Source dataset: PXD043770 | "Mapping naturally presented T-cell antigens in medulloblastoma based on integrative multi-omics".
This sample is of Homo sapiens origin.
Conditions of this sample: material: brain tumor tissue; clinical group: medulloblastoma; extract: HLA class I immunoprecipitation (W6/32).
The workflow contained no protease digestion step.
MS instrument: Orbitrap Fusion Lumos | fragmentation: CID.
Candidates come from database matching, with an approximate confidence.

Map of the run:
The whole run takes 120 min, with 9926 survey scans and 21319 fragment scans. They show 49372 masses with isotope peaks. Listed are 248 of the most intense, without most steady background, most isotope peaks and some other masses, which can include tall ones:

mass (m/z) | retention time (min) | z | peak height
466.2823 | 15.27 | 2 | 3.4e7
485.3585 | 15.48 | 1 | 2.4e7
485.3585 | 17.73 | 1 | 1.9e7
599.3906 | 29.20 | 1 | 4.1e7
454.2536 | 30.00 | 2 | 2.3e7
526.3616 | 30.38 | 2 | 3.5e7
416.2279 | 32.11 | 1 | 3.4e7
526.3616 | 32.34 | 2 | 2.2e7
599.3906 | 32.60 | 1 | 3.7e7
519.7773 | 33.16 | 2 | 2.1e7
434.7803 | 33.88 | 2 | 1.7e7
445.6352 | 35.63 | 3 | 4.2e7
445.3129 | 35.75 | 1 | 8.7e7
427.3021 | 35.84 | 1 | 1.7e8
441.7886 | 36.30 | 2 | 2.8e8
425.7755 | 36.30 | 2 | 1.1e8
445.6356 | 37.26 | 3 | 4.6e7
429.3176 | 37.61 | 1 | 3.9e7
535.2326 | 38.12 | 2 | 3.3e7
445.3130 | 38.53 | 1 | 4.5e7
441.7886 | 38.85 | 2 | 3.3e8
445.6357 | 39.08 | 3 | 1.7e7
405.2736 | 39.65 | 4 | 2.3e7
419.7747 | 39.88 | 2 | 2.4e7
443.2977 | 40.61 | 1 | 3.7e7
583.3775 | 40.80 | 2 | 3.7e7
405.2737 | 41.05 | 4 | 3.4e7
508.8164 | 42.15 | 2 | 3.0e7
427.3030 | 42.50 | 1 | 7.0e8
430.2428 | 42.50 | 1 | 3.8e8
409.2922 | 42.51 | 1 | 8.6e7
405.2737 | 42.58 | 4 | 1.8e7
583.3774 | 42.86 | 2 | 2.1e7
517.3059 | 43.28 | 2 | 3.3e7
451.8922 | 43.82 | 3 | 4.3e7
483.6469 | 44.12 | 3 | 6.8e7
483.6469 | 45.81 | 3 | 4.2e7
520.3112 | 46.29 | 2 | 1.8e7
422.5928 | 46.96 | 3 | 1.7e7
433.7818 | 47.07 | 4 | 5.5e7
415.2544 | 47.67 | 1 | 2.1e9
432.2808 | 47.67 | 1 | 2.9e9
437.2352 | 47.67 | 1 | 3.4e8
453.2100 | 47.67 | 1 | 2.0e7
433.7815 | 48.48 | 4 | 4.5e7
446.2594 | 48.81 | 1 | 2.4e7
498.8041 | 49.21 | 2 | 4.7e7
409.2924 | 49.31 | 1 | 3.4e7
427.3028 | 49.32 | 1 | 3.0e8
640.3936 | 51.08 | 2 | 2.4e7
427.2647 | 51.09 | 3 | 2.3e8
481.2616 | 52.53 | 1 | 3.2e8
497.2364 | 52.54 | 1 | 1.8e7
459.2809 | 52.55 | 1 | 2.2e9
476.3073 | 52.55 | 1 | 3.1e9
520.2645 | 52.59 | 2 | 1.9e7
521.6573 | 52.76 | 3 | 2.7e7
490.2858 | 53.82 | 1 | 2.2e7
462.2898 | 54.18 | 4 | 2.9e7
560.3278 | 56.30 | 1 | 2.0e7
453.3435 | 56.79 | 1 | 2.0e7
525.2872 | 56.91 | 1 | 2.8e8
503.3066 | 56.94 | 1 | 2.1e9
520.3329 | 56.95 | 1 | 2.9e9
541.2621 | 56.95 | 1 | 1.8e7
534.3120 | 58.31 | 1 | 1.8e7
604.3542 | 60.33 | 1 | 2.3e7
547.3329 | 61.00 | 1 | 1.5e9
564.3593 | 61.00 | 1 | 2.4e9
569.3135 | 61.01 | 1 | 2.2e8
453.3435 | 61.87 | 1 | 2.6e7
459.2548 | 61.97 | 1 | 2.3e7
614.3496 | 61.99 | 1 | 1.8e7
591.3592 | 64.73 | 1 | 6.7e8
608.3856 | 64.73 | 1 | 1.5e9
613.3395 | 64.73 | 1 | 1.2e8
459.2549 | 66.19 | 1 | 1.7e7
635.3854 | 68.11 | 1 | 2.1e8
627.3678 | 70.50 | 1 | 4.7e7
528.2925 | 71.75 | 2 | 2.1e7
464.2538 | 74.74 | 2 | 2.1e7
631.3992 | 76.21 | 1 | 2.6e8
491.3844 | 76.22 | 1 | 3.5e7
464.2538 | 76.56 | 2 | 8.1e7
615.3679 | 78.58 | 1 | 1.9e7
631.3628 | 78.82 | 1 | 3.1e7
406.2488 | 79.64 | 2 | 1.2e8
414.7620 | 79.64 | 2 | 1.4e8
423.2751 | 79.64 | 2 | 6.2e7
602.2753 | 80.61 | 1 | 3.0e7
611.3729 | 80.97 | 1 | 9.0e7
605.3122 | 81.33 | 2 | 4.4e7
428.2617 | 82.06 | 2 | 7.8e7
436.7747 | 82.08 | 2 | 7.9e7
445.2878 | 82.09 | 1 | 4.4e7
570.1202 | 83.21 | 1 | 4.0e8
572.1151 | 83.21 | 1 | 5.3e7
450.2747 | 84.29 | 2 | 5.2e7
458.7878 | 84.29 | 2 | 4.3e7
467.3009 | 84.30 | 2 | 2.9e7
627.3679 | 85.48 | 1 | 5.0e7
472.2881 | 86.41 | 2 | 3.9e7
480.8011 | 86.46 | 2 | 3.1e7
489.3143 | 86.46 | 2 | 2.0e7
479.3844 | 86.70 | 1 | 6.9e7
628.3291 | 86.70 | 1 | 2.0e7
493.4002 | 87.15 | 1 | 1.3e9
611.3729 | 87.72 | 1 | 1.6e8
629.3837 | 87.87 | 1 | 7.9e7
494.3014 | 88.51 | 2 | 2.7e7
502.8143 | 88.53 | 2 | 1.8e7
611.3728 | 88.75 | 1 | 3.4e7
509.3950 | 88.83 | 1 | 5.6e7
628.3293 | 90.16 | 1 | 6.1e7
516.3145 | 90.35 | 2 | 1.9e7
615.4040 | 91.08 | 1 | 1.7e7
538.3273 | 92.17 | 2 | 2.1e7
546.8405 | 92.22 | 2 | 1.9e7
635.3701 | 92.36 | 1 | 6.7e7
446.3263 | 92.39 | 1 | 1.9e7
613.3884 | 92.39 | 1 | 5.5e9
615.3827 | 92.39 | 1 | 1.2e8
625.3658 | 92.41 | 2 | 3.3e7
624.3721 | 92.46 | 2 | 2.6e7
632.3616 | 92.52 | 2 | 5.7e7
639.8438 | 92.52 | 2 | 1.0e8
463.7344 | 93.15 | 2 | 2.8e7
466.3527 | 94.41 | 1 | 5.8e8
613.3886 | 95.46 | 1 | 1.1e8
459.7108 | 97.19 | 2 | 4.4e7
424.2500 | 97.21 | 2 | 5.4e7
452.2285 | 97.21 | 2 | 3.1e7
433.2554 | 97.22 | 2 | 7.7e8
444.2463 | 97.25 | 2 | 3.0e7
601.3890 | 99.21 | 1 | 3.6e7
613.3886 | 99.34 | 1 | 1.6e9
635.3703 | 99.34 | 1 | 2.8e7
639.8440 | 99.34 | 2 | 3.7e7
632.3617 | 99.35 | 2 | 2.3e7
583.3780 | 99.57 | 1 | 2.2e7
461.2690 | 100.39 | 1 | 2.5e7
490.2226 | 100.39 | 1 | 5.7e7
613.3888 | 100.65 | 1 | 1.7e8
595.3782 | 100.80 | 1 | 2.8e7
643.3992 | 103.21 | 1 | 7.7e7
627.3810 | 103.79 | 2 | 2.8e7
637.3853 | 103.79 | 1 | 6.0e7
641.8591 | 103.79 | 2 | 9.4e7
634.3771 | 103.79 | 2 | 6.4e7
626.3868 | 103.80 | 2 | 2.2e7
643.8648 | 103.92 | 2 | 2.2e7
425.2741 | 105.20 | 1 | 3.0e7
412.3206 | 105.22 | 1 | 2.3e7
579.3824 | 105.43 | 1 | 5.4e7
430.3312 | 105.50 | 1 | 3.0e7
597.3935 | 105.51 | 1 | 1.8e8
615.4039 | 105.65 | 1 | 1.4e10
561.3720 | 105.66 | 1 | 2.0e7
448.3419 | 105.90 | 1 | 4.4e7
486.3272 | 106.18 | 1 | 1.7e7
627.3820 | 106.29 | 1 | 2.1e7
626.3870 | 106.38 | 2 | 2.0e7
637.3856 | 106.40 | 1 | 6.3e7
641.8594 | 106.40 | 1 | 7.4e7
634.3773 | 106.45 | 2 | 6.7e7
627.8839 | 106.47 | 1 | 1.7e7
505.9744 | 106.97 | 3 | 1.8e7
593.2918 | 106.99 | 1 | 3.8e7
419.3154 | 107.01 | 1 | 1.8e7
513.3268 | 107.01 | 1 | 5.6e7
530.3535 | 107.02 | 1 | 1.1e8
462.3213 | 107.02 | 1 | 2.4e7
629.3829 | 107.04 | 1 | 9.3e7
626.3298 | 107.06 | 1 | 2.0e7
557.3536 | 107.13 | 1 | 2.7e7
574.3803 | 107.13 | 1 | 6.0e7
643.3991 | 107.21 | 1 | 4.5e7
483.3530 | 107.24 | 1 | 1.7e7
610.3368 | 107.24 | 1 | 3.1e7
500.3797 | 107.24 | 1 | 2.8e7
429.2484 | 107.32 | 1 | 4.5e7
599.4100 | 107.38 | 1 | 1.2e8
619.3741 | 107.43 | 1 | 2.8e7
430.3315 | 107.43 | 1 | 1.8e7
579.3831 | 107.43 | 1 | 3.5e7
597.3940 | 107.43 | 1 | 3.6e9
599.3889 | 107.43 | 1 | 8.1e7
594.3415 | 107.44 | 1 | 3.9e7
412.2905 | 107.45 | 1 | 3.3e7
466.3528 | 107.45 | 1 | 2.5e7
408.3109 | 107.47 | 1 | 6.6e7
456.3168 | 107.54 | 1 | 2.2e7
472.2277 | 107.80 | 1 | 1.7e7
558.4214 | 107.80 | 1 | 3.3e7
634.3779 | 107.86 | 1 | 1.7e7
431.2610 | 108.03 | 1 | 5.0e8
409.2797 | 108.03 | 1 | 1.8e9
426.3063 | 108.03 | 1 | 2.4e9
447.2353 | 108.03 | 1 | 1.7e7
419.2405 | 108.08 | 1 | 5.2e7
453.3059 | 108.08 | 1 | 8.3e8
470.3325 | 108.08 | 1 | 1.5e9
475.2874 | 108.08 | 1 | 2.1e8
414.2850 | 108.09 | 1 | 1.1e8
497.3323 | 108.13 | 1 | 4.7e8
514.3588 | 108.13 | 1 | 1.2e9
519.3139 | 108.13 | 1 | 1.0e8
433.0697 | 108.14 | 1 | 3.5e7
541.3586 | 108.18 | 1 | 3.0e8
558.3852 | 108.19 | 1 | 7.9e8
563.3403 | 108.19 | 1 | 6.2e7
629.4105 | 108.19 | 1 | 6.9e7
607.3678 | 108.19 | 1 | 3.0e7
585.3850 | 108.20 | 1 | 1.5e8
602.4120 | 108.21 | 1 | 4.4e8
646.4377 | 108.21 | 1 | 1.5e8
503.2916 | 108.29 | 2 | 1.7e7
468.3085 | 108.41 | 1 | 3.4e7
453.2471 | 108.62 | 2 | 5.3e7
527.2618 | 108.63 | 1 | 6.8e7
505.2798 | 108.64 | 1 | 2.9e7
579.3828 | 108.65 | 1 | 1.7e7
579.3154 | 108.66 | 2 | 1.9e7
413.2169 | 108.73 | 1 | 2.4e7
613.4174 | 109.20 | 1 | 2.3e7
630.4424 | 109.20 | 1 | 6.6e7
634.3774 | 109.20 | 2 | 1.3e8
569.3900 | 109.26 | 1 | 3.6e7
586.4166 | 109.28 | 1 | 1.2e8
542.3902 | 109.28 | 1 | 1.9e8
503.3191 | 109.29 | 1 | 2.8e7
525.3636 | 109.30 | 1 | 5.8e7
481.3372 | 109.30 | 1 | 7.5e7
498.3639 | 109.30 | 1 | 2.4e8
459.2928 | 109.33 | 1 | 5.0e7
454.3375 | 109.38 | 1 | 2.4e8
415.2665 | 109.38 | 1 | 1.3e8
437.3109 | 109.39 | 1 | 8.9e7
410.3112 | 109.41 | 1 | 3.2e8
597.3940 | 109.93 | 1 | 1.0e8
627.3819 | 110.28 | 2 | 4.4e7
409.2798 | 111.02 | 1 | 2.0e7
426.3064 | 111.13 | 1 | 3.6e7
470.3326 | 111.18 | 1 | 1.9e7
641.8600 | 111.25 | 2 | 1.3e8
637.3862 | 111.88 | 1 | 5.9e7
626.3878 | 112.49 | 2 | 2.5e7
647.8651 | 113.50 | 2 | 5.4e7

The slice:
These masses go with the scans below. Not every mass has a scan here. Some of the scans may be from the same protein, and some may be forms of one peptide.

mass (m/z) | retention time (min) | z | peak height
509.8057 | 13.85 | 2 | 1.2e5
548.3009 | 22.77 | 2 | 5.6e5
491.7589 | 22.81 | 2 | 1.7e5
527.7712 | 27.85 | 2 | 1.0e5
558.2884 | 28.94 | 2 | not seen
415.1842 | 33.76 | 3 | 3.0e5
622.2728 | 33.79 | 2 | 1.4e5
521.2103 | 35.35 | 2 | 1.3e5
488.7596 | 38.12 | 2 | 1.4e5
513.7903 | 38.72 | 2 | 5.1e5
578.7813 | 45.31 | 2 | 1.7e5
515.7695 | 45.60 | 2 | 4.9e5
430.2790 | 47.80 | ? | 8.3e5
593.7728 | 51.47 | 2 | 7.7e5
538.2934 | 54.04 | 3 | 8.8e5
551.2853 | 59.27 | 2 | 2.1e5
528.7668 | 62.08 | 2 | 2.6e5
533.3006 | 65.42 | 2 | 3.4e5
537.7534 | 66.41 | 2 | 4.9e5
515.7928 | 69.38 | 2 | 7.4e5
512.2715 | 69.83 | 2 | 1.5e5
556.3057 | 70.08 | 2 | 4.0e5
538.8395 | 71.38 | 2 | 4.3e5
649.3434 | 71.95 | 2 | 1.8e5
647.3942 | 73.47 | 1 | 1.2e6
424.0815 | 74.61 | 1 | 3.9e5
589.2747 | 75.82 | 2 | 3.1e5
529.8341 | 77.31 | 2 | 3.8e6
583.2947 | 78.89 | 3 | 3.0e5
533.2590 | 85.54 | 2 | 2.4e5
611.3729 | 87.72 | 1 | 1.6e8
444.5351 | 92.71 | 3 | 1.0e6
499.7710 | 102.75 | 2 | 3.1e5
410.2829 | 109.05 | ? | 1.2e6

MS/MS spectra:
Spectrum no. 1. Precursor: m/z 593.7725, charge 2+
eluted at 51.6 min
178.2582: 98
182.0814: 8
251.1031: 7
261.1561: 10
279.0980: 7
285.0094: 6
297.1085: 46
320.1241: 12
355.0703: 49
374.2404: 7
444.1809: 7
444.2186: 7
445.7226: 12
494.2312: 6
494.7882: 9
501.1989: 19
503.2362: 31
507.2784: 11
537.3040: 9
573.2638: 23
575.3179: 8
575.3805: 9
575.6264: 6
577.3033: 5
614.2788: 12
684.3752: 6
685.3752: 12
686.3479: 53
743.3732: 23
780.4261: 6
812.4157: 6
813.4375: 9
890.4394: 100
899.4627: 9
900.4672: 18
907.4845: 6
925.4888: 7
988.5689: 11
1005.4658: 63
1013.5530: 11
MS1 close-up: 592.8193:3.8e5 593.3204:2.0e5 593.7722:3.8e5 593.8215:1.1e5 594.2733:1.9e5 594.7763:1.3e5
What each peak is: 890.44 [b8], 1005.47 [b9], 686.35 [b6], 297.11 [y2], 503.24 [b9++], 573.26 [b5], 743.37 [b7], 501.20 [y4], 445.72 [b8++], 614.28 [y5], 320.12 [int(GFD)], 182.08 [y1], 444.22 [b4], 444.18 [y3], 279.10 [y2-H2O], 494.23 [b9-H2O++]
Candidate peptides:
  RTGEELGFDY (confidence 99%)
Likely also present: ATLSQFYINK, 2+, precursor 592.82. Ions: 261.16 [y2], 374.24 [y3], 537.30 [y4], 684.38 [y5], 899.46 [y7]

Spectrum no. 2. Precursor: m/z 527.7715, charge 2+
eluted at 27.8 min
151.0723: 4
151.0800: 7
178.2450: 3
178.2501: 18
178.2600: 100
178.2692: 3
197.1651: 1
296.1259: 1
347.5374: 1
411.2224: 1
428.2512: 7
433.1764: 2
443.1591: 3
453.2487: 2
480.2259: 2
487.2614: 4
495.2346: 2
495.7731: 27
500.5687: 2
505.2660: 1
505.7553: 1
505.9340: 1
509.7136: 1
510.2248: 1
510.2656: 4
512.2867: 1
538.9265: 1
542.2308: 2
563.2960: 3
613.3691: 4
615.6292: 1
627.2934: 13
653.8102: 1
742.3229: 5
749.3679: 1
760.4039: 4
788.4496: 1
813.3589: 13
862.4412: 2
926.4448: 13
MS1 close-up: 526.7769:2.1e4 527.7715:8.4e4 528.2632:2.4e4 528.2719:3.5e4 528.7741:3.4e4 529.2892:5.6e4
What each peak is: 495.77 [precursor-CH4SO++], 926.44 [y8], 627.29 [y5], 813.36 [y7], 428.25 [b4], 742.32 [y6], 563.30 [y5-CH4SO], 480.23 [y4], 862.44 [y8-CH4SO], 411.22 [b4-NH3]
Candidate peptides:
  KLADFGM(+15.99)TR (confidence 99%)

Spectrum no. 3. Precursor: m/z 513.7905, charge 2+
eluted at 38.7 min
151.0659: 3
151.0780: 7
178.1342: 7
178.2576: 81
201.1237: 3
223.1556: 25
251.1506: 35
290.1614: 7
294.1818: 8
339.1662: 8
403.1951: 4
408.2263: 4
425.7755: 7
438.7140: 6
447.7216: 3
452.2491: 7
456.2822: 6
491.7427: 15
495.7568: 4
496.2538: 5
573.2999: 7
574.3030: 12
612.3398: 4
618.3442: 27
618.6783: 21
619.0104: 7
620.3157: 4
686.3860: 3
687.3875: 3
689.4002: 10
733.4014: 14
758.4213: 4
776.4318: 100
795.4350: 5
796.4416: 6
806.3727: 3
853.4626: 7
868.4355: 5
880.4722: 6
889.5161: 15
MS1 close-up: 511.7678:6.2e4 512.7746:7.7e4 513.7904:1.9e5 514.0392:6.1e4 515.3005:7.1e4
What each peak is: 776.43 [y7], 251.15 [b2], 223.16 [a2], 889.52 [y8], 733.40 [b7], 689.40 [y6], 294.18 [y2], 880.47 [b8], 758.42 [y7-H2O], 620.32 [b6], 201.12 [int(IS)]
Candidate peptides:
  HISPNAIFK (confidence 99%)

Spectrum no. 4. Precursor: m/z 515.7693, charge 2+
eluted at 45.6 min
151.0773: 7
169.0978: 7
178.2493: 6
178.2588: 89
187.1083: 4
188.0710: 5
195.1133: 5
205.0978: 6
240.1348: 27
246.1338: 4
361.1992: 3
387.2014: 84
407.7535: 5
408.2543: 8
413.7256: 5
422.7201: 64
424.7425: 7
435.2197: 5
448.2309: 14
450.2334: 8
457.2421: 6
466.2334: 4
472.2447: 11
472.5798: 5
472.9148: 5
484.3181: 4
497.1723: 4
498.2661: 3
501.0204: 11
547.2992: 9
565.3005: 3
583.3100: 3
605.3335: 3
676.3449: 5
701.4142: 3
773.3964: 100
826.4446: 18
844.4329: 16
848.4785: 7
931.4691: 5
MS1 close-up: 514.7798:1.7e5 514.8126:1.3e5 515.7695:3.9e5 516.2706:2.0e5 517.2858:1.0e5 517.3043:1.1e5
What each peak is: 773.40 [y6], 387.20 [y6++], 422.72 [y7++], 240.13 [b3-H2O], 826.44 [b8], 844.43 [y7], 448.23 [y3], 547.30 [y4], 169.10 [b2-H2O], 205.10 [y1], 931.47 [y8], 676.34 [y5], 413.73 [b8++], 187.11 [b2], 466.23 [y8++], 565.30 [b6-H2O], 361.20 [y2], 583.31 [b6]
Candidate peptides:
  VSAPEVSRW (confidence 99%)

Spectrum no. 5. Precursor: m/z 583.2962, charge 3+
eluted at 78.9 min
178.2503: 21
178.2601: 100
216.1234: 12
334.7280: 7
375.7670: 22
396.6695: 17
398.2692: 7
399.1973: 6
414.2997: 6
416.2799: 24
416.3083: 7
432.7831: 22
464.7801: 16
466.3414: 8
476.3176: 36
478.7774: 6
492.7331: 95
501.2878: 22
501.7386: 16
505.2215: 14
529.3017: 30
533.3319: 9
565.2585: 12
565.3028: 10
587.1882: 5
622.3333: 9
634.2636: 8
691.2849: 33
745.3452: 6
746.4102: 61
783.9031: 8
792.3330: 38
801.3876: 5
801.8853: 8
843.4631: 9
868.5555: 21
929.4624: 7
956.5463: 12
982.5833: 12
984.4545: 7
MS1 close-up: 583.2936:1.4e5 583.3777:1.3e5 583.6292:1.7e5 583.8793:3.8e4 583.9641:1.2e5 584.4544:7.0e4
What each peak is: 492.73 [y8-H2O++], 746.41 [b6], 792.33 [y6], 691.28 [y5], 529.30 [b9++], 396.67 [y6++], 501.74 [y8++], 505.22 [y3], 956.55 [b8], 622.33 [b11++], 843.46 [b7], 634.26 [y4], 801.89 [y13-H2O++ isotope], 783.90 [b13++], 984.45 [y8-H2O], 478.78 [b8++], 801.39 [y13-H2O++]
Candidate peptides:
  KLFELDPLTGEWHY (confidence 95%)

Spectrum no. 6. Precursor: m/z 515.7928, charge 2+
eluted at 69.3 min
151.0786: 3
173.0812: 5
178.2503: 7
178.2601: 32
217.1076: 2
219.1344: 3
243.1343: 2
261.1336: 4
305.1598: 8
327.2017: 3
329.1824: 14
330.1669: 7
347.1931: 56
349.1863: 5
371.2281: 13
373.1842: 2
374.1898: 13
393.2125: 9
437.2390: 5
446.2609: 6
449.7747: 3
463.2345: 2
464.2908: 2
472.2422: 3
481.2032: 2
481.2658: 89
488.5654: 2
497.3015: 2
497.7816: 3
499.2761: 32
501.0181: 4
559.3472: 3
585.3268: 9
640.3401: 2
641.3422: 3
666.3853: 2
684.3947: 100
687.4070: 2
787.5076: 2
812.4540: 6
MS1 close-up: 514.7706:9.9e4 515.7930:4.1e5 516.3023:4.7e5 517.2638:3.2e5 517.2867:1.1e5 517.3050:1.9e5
What each peak is: 684.39 [b6], 347.19 [y3], 329.18 [y3-H2O], 585.33 [b5], 330.17 [y3-NH3], 812.45 [b7], 446.26 [y4], 559.35 [y5], 472.24 [b4], 219.13 [y2], 687.41 [y6], 666.39 [b6-H2O], 243.13 [int(EI)]
Candidate peptides:
  TEIQLVQSL (confidence 99%)

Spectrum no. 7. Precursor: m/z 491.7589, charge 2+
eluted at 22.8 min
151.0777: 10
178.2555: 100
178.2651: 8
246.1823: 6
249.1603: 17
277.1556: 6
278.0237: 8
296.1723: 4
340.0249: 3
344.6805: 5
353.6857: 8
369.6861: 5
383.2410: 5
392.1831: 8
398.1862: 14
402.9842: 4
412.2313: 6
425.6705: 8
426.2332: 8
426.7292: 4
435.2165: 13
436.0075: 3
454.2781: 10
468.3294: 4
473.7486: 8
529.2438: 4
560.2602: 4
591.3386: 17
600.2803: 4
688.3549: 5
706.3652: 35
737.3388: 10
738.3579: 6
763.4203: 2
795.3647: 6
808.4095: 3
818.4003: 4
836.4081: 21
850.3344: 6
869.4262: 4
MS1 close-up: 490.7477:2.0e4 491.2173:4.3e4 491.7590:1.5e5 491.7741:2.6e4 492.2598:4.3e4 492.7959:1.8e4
What each peak is: 706.37 [y6], 836.41 [b7], 249.16 [a2], 591.34 [y5], 435.22 [y7++], 737.34 [b6], 454.28 [y4], 353.69 [y6++], 392.18 [b3], 277.16 [b2], 246.18 [y2], 383.24 [y3], 344.68 [y6-H2O++], 688.35 [y6-H2O], 600.28 [b5], 818.40 [b7-H2O], 296.17 [y5++], 529.24 [b4], 869.43 [y7], 808.41 [a7]
Candidate peptides:
  LYDHAHVK (confidence 99%)

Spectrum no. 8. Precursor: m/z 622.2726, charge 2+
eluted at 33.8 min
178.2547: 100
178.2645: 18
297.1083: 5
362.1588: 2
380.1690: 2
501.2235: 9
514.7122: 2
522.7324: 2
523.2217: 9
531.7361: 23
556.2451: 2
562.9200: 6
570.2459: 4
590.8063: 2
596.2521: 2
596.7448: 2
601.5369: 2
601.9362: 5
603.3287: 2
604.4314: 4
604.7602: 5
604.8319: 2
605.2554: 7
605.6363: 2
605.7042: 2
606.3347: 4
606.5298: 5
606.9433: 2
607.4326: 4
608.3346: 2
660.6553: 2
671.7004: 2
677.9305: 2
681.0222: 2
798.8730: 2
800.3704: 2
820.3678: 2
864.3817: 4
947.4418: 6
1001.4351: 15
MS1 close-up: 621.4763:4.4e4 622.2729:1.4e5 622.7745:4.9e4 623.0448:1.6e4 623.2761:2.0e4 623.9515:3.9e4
What each peak is: 531.74 [b8++], 1001.44 [y7], 501.22 [y7++], 523.22 [b8-NH3++], 947.44 [b7], 297.11 [y2], 864.38 [y6], 362.16 [b3-H2O], 522.73 [b8-H2O++], 800.37 [b6], 556.25 [y8-H2O++], 380.17 [b3]
Candidate peptides:
  NQHKEYFDY (confidence 99%)

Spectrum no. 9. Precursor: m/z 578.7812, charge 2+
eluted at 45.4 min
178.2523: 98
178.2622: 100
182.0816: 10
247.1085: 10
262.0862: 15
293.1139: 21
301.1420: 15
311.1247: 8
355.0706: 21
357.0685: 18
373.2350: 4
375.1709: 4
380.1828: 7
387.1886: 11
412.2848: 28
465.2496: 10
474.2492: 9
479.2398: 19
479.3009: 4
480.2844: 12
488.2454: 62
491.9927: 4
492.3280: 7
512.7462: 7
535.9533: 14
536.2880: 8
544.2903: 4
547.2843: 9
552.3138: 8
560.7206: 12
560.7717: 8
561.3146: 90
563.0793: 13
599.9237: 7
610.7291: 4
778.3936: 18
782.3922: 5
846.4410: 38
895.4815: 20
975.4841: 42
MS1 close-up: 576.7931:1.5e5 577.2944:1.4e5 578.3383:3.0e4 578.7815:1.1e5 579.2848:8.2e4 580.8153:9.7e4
What each peak is: 488.25 [b8++], 975.48 [b8], 846.44 [b7], 293.11 [y2-H2O], 895.48 [y7], 479.24 [b8-H2O++], 262.09 [b2], 182.08 [y1], 311.12 [y2], 782.39 [y6], 375.17 [b3]
Candidate peptides:
  NM(+15.99)LKETLEY (confidence 99%)

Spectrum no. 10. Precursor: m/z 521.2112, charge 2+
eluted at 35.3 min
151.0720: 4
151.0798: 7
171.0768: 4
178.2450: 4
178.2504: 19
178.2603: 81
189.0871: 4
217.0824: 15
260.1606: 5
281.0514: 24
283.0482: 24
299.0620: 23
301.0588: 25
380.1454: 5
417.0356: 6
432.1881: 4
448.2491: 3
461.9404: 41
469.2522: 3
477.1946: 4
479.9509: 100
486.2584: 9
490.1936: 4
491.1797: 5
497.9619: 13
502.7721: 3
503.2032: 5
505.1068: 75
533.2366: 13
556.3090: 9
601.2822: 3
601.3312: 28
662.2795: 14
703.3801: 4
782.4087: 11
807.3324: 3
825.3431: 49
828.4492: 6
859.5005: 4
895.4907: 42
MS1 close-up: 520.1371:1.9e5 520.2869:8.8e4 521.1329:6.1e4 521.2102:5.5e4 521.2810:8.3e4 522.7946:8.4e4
What each peak is: 825.34 [y6], 217.08 [b2], 662.28 [y5], 533.24 [y4], 380.15 [b3], 491.18 [b4-H2O], 432.19 [y3], 189.09 [a2], 807.33 [y6-H2O]
Candidate peptides:
  TDYETHEF (confidence 99%)

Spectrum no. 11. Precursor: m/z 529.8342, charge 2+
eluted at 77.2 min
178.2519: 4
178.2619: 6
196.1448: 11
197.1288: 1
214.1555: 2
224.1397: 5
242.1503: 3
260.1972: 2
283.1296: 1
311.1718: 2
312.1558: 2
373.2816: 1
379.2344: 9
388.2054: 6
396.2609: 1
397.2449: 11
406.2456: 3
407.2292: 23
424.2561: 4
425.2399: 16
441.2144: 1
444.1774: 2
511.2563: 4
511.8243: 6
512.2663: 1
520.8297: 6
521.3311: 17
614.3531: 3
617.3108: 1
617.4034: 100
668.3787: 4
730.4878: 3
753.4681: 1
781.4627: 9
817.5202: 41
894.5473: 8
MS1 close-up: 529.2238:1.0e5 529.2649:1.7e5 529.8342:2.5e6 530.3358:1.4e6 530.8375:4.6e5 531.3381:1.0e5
What each peak is: 617.40 [y5], 817.52 [y7], 425.24 [b4-NH3], 781.46 [b7-H2O], 894.55 [b8-H2O], 520.83 [precursor-H2O++], 224.14 [b2-H2O], 424.26 [b4-H2O], 668.38 [b6-H2O], 730.49 [y6], 242.15 [b2], 260.20 [y2], 311.17 [b3-H2O], 214.16 [a2], 312.16 [b3-NH3], 373.28 [y3]
Candidate peptides:
  QISIPFLLK (confidence 99%)

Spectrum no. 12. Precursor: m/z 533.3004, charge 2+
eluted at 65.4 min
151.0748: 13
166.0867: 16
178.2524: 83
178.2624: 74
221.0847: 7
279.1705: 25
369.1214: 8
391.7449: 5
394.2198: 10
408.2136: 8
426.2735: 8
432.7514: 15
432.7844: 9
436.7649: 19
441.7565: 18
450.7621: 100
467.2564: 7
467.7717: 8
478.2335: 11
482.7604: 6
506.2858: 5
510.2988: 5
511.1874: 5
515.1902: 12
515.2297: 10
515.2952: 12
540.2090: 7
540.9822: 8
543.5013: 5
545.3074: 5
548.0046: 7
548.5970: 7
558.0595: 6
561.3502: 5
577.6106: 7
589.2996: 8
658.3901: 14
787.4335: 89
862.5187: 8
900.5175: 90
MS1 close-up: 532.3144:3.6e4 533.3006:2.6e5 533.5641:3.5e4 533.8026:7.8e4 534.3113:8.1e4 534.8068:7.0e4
What each peak is: 450.76 [b8++], 900.52 [b8], 787.43 [b7], 279.17 [y2], 441.76 [b8-H2O++], 166.09 [y1], 658.39 [b6], 394.22 [b7++], 408.21 [y3], 545.31 [b5]
Candidate peptides:
  RSISTLELF (confidence 99%)

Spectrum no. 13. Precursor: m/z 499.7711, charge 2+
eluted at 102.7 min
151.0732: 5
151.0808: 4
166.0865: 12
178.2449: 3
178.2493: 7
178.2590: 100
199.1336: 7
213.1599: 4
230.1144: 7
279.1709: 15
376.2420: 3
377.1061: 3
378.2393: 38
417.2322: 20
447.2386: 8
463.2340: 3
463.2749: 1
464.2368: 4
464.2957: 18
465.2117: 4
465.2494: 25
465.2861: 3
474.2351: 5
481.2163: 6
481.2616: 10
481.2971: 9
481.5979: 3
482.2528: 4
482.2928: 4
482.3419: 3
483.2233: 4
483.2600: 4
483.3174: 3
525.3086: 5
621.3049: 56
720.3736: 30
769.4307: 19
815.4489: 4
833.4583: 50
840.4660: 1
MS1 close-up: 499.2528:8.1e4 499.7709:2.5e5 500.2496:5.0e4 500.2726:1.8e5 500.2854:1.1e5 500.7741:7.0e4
What each peak is: 621.30 [b6], 833.46 [b8], 378.24 [y3], 720.37 [b7], 769.43 [y6], 279.17 [y2], 166.09 [y1], 230.11 [b3], 525.31 [y4], 474.24 [b5], 213.16 [int(VL)], 815.45 [b8-H2O], 463.23 [int(APFF)], 840.47 [y7]
Candidate peptides:
  SAAPFFVLF (confidence 99%)

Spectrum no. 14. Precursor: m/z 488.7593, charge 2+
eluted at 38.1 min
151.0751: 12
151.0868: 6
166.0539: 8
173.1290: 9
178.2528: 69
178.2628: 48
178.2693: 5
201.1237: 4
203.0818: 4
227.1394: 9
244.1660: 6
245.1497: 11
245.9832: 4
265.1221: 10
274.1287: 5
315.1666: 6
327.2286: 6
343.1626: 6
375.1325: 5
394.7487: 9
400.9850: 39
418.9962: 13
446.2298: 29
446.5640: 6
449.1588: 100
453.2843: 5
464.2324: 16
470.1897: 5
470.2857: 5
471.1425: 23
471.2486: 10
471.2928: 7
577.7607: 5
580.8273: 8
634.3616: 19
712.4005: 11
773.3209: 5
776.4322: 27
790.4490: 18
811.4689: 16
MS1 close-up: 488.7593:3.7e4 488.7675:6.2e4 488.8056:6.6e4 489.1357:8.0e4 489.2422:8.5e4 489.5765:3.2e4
What each peak is: 634.36 [y5], 790.45 [y7], 811.47 [b8], 712.40 [b7], 265.12 [y2], 166.05 [y1], 315.17 [a4], 343.16 [b4], 201.12 [y2-CH4SO]
Candidate peptides:
  GEGVKLQVM(+15.99) (confidence 99%)

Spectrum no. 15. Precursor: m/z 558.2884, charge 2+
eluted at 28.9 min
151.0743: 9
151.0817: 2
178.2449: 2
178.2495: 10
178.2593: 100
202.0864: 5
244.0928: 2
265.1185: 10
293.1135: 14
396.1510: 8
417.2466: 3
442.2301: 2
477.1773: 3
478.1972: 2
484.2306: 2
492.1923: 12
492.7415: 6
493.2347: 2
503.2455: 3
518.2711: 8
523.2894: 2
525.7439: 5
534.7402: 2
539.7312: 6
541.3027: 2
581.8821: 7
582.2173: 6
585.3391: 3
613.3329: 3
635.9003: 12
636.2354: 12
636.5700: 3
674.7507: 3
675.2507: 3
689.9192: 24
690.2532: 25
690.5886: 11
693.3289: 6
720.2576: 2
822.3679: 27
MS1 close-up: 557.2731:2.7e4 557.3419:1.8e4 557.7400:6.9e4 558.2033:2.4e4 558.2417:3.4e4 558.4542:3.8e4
What each peak is: 492.74 [b8++], 613.33 [b5], 585.34 [a5], 503.25 [y4], 484.23 [b8-NH3++], 244.09 [b2]
Candidate peptides:
  NEKIQNEQL (confidence 90%)

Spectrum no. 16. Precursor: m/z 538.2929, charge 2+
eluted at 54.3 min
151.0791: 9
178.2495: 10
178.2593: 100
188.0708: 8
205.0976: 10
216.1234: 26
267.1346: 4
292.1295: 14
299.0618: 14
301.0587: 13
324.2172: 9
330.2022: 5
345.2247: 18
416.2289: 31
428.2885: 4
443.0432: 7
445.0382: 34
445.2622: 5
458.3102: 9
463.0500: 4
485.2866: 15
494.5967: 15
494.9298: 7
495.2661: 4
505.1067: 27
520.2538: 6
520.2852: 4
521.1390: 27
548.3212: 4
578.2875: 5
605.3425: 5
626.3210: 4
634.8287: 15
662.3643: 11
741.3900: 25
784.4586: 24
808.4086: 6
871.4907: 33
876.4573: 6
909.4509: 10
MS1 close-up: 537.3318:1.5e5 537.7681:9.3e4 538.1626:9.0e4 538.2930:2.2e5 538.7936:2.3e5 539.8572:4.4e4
What each peak is: 871.49 [b8], 784.46 [b7], 292.13 [y2], 205.10 [y1], 428.29 [b4]
Candidate peptides:
  KSVIEQVSW (confidence 90%)

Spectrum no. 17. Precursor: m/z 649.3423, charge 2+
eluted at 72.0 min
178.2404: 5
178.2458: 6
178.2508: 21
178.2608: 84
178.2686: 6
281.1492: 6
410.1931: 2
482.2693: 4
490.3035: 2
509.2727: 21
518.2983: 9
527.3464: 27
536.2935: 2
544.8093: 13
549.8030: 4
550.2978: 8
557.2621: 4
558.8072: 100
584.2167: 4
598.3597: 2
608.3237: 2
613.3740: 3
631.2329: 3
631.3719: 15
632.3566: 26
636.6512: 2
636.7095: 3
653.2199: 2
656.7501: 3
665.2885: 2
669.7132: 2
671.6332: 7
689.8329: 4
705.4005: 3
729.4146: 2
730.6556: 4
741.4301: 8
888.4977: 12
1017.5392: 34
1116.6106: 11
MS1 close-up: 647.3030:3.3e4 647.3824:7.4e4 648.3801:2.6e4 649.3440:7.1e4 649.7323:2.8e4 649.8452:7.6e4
What each peak is: 558.81 [b9++], 1017.54 [b8], 509.27 [b8++], 888.50 [b7], 1116.61 [b9], 550.30 [b9-NH3++], 741.43 [b6], 281.15 [y2], 557.26 [y4], 549.80 [b9-H2O++], 482.27 [b4-NH3], 410.19 [y3]
Candidate peptides:
  RTIQELFEVY (confidence 90%)

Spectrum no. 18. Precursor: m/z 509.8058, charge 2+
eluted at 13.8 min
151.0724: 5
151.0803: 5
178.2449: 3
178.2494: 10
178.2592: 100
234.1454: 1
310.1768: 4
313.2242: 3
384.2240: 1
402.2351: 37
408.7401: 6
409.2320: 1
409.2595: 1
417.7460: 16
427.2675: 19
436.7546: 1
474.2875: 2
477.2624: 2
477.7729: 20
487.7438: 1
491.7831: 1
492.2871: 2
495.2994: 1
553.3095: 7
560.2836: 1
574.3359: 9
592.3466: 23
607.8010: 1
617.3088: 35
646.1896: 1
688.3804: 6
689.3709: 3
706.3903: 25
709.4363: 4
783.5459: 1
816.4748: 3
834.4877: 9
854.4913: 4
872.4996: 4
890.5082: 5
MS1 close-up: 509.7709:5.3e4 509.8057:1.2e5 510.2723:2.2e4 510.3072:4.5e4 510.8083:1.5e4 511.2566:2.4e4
What each peak is: 706.39 [y6], 592.35 [y5], 427.27 [b4], 417.75 [y7++], 834.49 [y7], 709.44 [b7], 310.18 [y2], 872.50 [b8], 854.49 [b8-H2O], 313.22 [b3], 474.29 [y8++], 409.23 [y7-NH3++], 409.26 [b4-H2O], 436.75 [b8++]
Candidate peptides:
  ALKNPGKYK (confidence 99%)

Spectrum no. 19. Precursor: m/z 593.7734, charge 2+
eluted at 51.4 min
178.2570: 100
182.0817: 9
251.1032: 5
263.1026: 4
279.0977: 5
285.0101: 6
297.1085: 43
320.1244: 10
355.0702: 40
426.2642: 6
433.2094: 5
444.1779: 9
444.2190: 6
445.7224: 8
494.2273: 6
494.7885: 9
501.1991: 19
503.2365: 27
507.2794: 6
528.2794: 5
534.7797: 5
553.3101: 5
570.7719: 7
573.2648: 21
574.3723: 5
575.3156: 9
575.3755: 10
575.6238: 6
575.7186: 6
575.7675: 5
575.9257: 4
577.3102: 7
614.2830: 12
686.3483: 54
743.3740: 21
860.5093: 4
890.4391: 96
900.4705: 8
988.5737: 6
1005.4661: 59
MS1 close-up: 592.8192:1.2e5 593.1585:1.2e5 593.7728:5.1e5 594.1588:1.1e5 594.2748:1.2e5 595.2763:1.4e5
Same precursor as scan 1 and at about the same time. Shared peaks include that scan's b8++, b9, b9++, y1, y2, y3, y4 and y5.
What each peak is: 890.44 [b8], 1005.47 [b9], 686.35 [b6], 297.11 [y2], 503.24 [b9++], 743.37 [b7], 573.26 [b5], 501.20 [y4], 614.28 [y5], 320.12 [int(GFD)], 182.08 [y1], 444.18 [y3], 445.72 [b8++], 444.22 [b4], 494.23 [b9-H2O++], 279.10 [y2-H2O], 433.21 [int(LGFD)], 263.10 [int(FD)]
Candidate peptides:
  RTGEELGFDY (confidence 99%)

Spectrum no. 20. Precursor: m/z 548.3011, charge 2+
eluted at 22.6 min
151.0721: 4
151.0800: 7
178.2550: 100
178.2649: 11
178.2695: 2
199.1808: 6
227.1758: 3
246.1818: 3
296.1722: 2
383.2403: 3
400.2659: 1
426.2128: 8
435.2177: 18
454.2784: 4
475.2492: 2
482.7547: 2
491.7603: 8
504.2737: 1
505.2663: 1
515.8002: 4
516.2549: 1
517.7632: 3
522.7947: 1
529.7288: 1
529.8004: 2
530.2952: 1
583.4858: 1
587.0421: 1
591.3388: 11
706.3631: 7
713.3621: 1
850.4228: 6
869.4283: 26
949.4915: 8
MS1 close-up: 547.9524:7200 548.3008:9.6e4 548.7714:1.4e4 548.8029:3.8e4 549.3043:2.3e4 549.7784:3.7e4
Compared with scan 7, the neutral mass is about 113.08 Da heavier. Shared peaks include that scan's y2, y3, y4, y5, y5++, y6, y7 and y7++. Shifted by that mass: that scan's b3 to 505.27 (b4 here), b5 to 713.36 (b6 here), b6 to 850.42 (b7 here), b7 to 949.49 (b8 here).
What each peak is: 869.43 [y7], 435.22 [y7++], 591.34 [y5], 426.21 [y7-H2O++], 949.49 [b8], 491.76 [y8++], 706.36 [y6], 199.18 [a2], 850.42 [b7], 454.28 [y4], 383.24 [y3], 246.18 [y2], 227.18 [b2], 482.75 [y8-H2O++], 475.25 [b8++], 296.17 [y5++], 505.27 [b4], 713.36 [b6]
Candidate peptides:
  ILYDHAHVK (confidence 99%)

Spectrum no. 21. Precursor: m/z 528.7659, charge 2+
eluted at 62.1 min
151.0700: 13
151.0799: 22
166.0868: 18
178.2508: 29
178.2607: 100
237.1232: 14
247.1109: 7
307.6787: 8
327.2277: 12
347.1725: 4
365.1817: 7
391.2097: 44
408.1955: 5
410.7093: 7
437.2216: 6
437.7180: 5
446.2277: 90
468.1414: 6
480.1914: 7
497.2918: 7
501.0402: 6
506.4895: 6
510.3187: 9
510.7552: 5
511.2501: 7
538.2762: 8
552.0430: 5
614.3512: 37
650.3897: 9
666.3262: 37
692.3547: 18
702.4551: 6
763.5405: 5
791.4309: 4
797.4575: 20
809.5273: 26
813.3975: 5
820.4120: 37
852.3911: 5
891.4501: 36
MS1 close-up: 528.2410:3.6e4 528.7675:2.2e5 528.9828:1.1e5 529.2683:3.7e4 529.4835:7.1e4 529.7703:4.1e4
What each peak is: 446.23 [b8++], 391.21 [b3], 820.41 [b7], 666.33 [y6], 891.45 [b8], 692.35 [b6], 166.09 [y1], 237.12 [y2], 410.71 [b7++], 365.18 [y3], 437.22 [b8-H2O++], 437.72 [b8-NH3++], 813.40 [y7], 347.17 [y3-H2O]
Candidate peptides:
  RSFPGFQAF (confidence 99%)

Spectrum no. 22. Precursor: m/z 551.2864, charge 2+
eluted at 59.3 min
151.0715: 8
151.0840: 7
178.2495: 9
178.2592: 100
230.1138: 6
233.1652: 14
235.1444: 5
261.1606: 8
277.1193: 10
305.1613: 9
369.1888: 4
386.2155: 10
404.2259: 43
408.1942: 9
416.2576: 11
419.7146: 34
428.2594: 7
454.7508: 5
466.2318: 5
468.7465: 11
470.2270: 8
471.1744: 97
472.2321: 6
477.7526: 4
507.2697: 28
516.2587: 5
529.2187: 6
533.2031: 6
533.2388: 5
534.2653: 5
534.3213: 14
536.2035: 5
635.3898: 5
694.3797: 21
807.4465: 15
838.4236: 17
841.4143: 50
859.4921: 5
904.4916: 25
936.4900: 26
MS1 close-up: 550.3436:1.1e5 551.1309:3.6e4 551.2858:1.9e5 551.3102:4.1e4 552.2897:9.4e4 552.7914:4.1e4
What each peak is: 841.41 [y7], 404.23 [b7++], 936.49 [b8], 694.38 [y6], 807.45 [b7], 233.17 [a2], 468.75 [b8++], 277.12 [y2-H2O], 408.19 [b3], 261.16 [b2], 477.75 [y8++]
Candidate peptides:
  FIM(+15.99)GKTIEF (confidence 99%)

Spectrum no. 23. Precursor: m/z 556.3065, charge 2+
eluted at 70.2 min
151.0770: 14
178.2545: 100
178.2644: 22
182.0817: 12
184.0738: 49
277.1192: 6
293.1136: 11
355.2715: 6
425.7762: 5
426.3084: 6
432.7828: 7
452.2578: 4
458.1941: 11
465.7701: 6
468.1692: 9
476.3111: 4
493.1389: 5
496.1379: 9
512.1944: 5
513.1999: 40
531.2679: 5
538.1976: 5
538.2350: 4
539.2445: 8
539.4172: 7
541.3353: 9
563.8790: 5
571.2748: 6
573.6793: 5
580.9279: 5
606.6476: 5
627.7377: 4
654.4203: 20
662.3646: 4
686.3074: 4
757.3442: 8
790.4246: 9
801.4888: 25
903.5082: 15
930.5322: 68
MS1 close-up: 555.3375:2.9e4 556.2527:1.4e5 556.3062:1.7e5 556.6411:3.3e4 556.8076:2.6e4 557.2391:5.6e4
What each peak is: 930.53 [b8], 801.49 [b7], 654.42 [b6], 182.08 [y1], 293.11 [y2-H2O], 458.19 [y3], 541.34 [b5], 757.34 [y6], 571.27 [y4], 426.31 [b4], 465.77 [b8++], 355.27 [b3], 686.31 [y5]
Candidate peptides:
  KIIADIFEY (confidence 99%)

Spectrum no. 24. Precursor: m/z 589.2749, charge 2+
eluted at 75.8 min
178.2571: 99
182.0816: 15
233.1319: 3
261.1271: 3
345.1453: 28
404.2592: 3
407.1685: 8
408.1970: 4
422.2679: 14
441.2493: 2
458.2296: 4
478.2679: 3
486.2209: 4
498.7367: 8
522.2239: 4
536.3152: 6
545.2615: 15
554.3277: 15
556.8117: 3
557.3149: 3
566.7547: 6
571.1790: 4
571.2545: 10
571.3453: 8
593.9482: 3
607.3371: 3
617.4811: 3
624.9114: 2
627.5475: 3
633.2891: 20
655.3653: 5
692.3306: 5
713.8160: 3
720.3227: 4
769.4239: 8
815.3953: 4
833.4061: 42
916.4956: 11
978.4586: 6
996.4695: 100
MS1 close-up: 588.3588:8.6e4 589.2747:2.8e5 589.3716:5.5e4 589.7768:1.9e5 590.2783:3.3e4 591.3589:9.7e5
What each peak is: 996.47 [b9], 833.41 [b8], 345.15 [y2], 633.29 [b6], 182.08 [y1], 545.26 [y4], 978.46 [b9-H2O], 692.33 [y5], 815.40 [b8-H2O], 458.23 [y3], 720.32 [b7], 486.22 [b5]
Candidate peptides:
  VVGDDFSLYY (confidence 99%)

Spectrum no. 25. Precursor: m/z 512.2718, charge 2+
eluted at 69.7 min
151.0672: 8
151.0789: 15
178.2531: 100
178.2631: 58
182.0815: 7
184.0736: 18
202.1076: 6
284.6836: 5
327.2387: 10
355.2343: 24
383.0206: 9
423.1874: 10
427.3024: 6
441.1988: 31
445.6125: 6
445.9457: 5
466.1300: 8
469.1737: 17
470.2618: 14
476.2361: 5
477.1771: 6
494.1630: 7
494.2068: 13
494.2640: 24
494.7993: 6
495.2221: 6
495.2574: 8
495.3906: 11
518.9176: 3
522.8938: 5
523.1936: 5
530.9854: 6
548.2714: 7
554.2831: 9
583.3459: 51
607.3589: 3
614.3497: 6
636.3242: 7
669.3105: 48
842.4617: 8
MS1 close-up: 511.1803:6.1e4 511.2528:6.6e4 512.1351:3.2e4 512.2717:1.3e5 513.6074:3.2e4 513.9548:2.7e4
What each peak is: 583.35 [b6], 669.31 [y6], 441.20 [y4], 355.23 [b4], 470.26 [b5], 423.19 [y4-H2O], 327.24 [a4], 554.28 [y5], 842.46 [b9], 182.08 [y1]
Candidate peptides:
  AIGIDLGTTY (confidence 90%)

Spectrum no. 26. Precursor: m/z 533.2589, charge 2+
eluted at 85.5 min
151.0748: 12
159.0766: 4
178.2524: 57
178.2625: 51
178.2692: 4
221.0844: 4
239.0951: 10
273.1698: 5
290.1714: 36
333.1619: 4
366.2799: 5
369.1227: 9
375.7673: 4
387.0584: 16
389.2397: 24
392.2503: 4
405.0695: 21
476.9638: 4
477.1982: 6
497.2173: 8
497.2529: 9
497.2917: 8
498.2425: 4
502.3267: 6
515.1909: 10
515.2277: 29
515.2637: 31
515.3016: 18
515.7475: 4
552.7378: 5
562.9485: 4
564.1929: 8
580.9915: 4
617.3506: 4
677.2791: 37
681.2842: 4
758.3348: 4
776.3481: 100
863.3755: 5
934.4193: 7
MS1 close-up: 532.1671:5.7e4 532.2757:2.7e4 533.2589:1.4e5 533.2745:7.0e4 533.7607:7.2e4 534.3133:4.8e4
What each peak is: 776.35 [b7], 677.28 [b6], 290.17 [y3], 389.24 [y4], 564.19 [b5], 934.42 [b9], 502.33 [y5], 863.38 [b8], 617.35 [y6], 758.33 [b7-H2O], 159.08 [a2]
Candidate peptides:
  GEFDDLVSAL (confidence 99%)

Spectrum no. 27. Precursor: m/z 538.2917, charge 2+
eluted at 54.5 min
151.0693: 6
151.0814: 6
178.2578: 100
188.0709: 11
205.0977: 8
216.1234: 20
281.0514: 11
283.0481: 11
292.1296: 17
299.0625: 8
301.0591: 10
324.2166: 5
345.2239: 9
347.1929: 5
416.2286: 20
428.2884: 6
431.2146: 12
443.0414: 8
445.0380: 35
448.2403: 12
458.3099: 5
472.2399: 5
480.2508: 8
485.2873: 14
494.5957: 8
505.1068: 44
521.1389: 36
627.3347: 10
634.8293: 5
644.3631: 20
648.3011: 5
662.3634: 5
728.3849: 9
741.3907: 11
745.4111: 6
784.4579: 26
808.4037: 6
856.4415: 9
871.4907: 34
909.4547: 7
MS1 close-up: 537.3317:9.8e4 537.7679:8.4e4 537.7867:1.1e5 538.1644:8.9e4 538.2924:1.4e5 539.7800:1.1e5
The same precursor as scan 16 and at about the same time. Recurring here: scan 16's b4, b7, b8, y1 and y2.
What each peak is: 871.49 [b8], 784.46 [b7], 292.13 [y2], 205.10 [y1], 428.29 [b4], 648.30 [y5]
Candidate peptides:
  KSVIEQVSW (confidence 90%)

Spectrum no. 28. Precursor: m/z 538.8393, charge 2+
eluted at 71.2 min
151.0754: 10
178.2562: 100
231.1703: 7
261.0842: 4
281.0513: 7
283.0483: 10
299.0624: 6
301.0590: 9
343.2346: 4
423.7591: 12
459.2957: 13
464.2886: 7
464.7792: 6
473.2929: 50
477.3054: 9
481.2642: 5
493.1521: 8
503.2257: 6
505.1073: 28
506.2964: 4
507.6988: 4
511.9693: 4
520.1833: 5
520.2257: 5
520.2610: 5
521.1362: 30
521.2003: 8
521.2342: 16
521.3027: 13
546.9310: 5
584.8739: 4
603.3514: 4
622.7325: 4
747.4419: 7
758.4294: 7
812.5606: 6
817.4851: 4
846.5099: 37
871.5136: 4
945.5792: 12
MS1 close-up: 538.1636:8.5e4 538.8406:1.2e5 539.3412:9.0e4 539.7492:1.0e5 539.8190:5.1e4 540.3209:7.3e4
What each peak is: 473.29 [b8++], 846.51 [b7], 945.58 [b8], 423.76 [b7++], 464.29 [b8-H2O++], 747.44 [b6], 231.17 [y2], 464.78 [b8-NH3++], 812.56 [y7], 343.23 [int(TLK)], 506.30 [b4]
Candidate peptides:
  YTLKLQVVL (confidence 99%)

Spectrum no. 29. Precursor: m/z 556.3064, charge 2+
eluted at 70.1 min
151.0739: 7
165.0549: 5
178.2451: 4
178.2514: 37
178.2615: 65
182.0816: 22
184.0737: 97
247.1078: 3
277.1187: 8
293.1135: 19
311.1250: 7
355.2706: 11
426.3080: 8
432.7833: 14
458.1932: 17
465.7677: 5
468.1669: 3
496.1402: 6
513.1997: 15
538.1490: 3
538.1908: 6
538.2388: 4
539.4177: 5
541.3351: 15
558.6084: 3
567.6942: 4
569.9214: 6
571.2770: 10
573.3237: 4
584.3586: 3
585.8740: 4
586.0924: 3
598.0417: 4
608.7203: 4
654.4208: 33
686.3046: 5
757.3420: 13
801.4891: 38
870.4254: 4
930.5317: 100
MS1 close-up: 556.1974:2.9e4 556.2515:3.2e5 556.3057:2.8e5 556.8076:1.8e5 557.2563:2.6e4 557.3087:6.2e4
The same precursor as scan 23 and at about the same time. Shared peaks include scan 23's b7, b8, b8++, y1, y3, y4, y5 and y6.
What each peak is: 930.53 [b8], 801.49 [b7], 654.42 [b6], 182.08 [y1], 293.11 [y2-H2O], 458.19 [y3], 541.34 [b5], 757.34 [y6], 355.27 [b3], 571.28 [y4], 426.31 [b4], 277.12 [int(FE)], 311.13 [y2], 465.77 [b8++], 686.30 [y5], 870.43 [y7]
Candidate peptides:
  KIIADIFEY (confidence 99%)

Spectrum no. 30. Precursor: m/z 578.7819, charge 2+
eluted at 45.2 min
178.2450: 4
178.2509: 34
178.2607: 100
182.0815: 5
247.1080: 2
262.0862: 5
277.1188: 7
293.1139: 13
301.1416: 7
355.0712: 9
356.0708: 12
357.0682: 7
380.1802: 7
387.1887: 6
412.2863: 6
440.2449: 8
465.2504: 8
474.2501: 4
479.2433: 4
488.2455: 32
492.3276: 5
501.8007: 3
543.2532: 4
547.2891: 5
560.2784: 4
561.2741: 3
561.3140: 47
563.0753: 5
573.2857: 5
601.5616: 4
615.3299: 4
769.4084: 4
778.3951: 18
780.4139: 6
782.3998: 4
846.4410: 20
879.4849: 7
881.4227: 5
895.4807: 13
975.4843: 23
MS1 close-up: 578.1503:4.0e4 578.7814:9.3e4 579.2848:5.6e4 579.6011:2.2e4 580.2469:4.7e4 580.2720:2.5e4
Same precursor as scan 9 and at about the same time. The peaks in common include that scan's b2, b7, b8, b8++, y1, y6 and y7.
What each peak is: 488.25 [b8++], 975.48 [b8], 846.44 [b7], 293.11 [y2-H2O], 895.48 [y7], 262.09 [b2], 182.08 [y1], 479.24 [b8-H2O++], 782.40 [y6]
Candidate peptides:
  NM(+15.99)LKETLEY (confidence 99%)

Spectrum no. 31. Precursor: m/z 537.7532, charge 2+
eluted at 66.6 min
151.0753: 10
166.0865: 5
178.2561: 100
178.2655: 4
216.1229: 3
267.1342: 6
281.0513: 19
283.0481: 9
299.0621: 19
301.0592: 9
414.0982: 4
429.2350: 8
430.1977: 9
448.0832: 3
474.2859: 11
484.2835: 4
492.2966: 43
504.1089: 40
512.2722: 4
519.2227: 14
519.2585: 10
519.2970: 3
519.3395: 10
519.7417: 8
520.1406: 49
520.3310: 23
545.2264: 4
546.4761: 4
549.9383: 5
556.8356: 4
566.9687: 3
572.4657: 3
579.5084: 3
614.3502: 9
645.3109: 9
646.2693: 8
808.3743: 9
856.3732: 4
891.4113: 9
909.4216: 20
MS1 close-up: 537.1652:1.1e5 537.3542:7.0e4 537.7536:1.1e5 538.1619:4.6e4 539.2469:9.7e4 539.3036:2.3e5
What each peak is: 909.42 [b8], 808.37 [b7], 645.31 [b6], 891.41 [b8-H2O], 430.20 [y3], 429.24 [b4], 646.27 [y5], 267.13 [y2], 166.09 [y1], 512.27 [b5-H2O], 856.37 [y7-H2O], 545.23 [y4]
Candidate peptides:
  LSVETDYTF (confidence 99%)

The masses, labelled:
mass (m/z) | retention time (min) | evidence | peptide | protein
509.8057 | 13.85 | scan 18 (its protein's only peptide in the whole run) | ALKNPGKYK | ESD (rests on one peptide)
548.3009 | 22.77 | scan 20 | ILYDHAHVK | ODC1
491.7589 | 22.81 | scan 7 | LYDHAHVK | ODC1
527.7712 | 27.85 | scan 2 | KLADFGM(+15.99)TR | SBK1
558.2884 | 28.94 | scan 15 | NEKIQNEQL | TPR
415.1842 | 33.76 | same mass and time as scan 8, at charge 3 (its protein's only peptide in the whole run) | NQHKEYFDY | PHYHIPL (rests on one peptide)
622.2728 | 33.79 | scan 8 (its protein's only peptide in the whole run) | NQHKEYFDY | PHYHIPL (rests on one peptide)
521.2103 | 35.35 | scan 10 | TDYETHEF | SGCB
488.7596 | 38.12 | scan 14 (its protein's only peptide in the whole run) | GEGVKLQVM(+15.99) | KARS1 (rests on one peptide)
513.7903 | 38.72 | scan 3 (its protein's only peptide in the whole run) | HISPNAIFK | SOX9 (rests on one peptide)
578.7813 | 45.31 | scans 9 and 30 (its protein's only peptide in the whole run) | NM(+15.99)LKETLEY | GOLGA1 (rests on one peptide)
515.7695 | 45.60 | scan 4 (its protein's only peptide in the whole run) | VSAPEVSRW | ASB2 (rests on one peptide)
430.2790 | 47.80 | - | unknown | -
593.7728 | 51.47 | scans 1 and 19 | RTGEELGFDY | EHMT2
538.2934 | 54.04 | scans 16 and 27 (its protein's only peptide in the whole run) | KSVIEQVSW | MPRIP (rests on one peptide)
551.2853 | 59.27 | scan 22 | FIM(+15.99)GKTIEF | SGCB
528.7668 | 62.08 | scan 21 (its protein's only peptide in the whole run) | RSFPGFQAF | EXOSC10 (rests on one peptide)
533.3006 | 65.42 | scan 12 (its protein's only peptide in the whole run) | RSISTLELF | LRRC41 (rests on one peptide)
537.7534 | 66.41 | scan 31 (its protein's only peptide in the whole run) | LSVETDYTF | RPLP0P6 (or a close relative) (rests on one peptide)
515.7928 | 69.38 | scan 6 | TEIQLVQSL | ODC1
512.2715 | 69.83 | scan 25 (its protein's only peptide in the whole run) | AIGIDLGTTY | HSPA2 (or a close relative) (rests on one peptide)
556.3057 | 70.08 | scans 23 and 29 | KIIADIFEY | MMUT
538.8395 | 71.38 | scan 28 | YTLKLQVVL | SMCHD1
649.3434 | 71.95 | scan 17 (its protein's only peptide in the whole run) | RTIQELFEVY | EP400 (rests on one peptide)
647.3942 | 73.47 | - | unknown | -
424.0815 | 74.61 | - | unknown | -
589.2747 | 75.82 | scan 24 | VVGDDFSLYY | EHMT2
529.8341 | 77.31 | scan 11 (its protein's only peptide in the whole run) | QISIPFLLK | NIBAN2 (rests on one peptide)
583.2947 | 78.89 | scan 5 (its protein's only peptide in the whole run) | KLFELDPLTGEWHY | OSBPL8 (rests on one peptide)
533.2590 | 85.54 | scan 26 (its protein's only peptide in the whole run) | GEFDDLVSAL | DAAM1 (or a close relative) (rests on one peptide)
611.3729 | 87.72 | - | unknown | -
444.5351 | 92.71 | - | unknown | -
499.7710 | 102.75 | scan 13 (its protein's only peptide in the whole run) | SAAPFFVLF | SLC39A7 (rests on one peptide)
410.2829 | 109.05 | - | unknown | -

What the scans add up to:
- Scans 1, 19 and 24: 2 peptides of Histone-lysine N-methyltransferase EHMT2 (EHMT2, Q96KQ7). These scans cover residues 265-274 and 1145-1154 of its 1210 residues.
- Scans 6, 7 and 20: 3 peptides of Ornithine decarboxylase (ODC1, P11926). These scans cover residues 93-101 and 329-337 of its 461 residues.
- Scans 10 and 22: 2 peptides of Beta-sarcoglycan (SGCB, Q16585). These scans cover residues 182-189 and 233-241 of its 318 residues.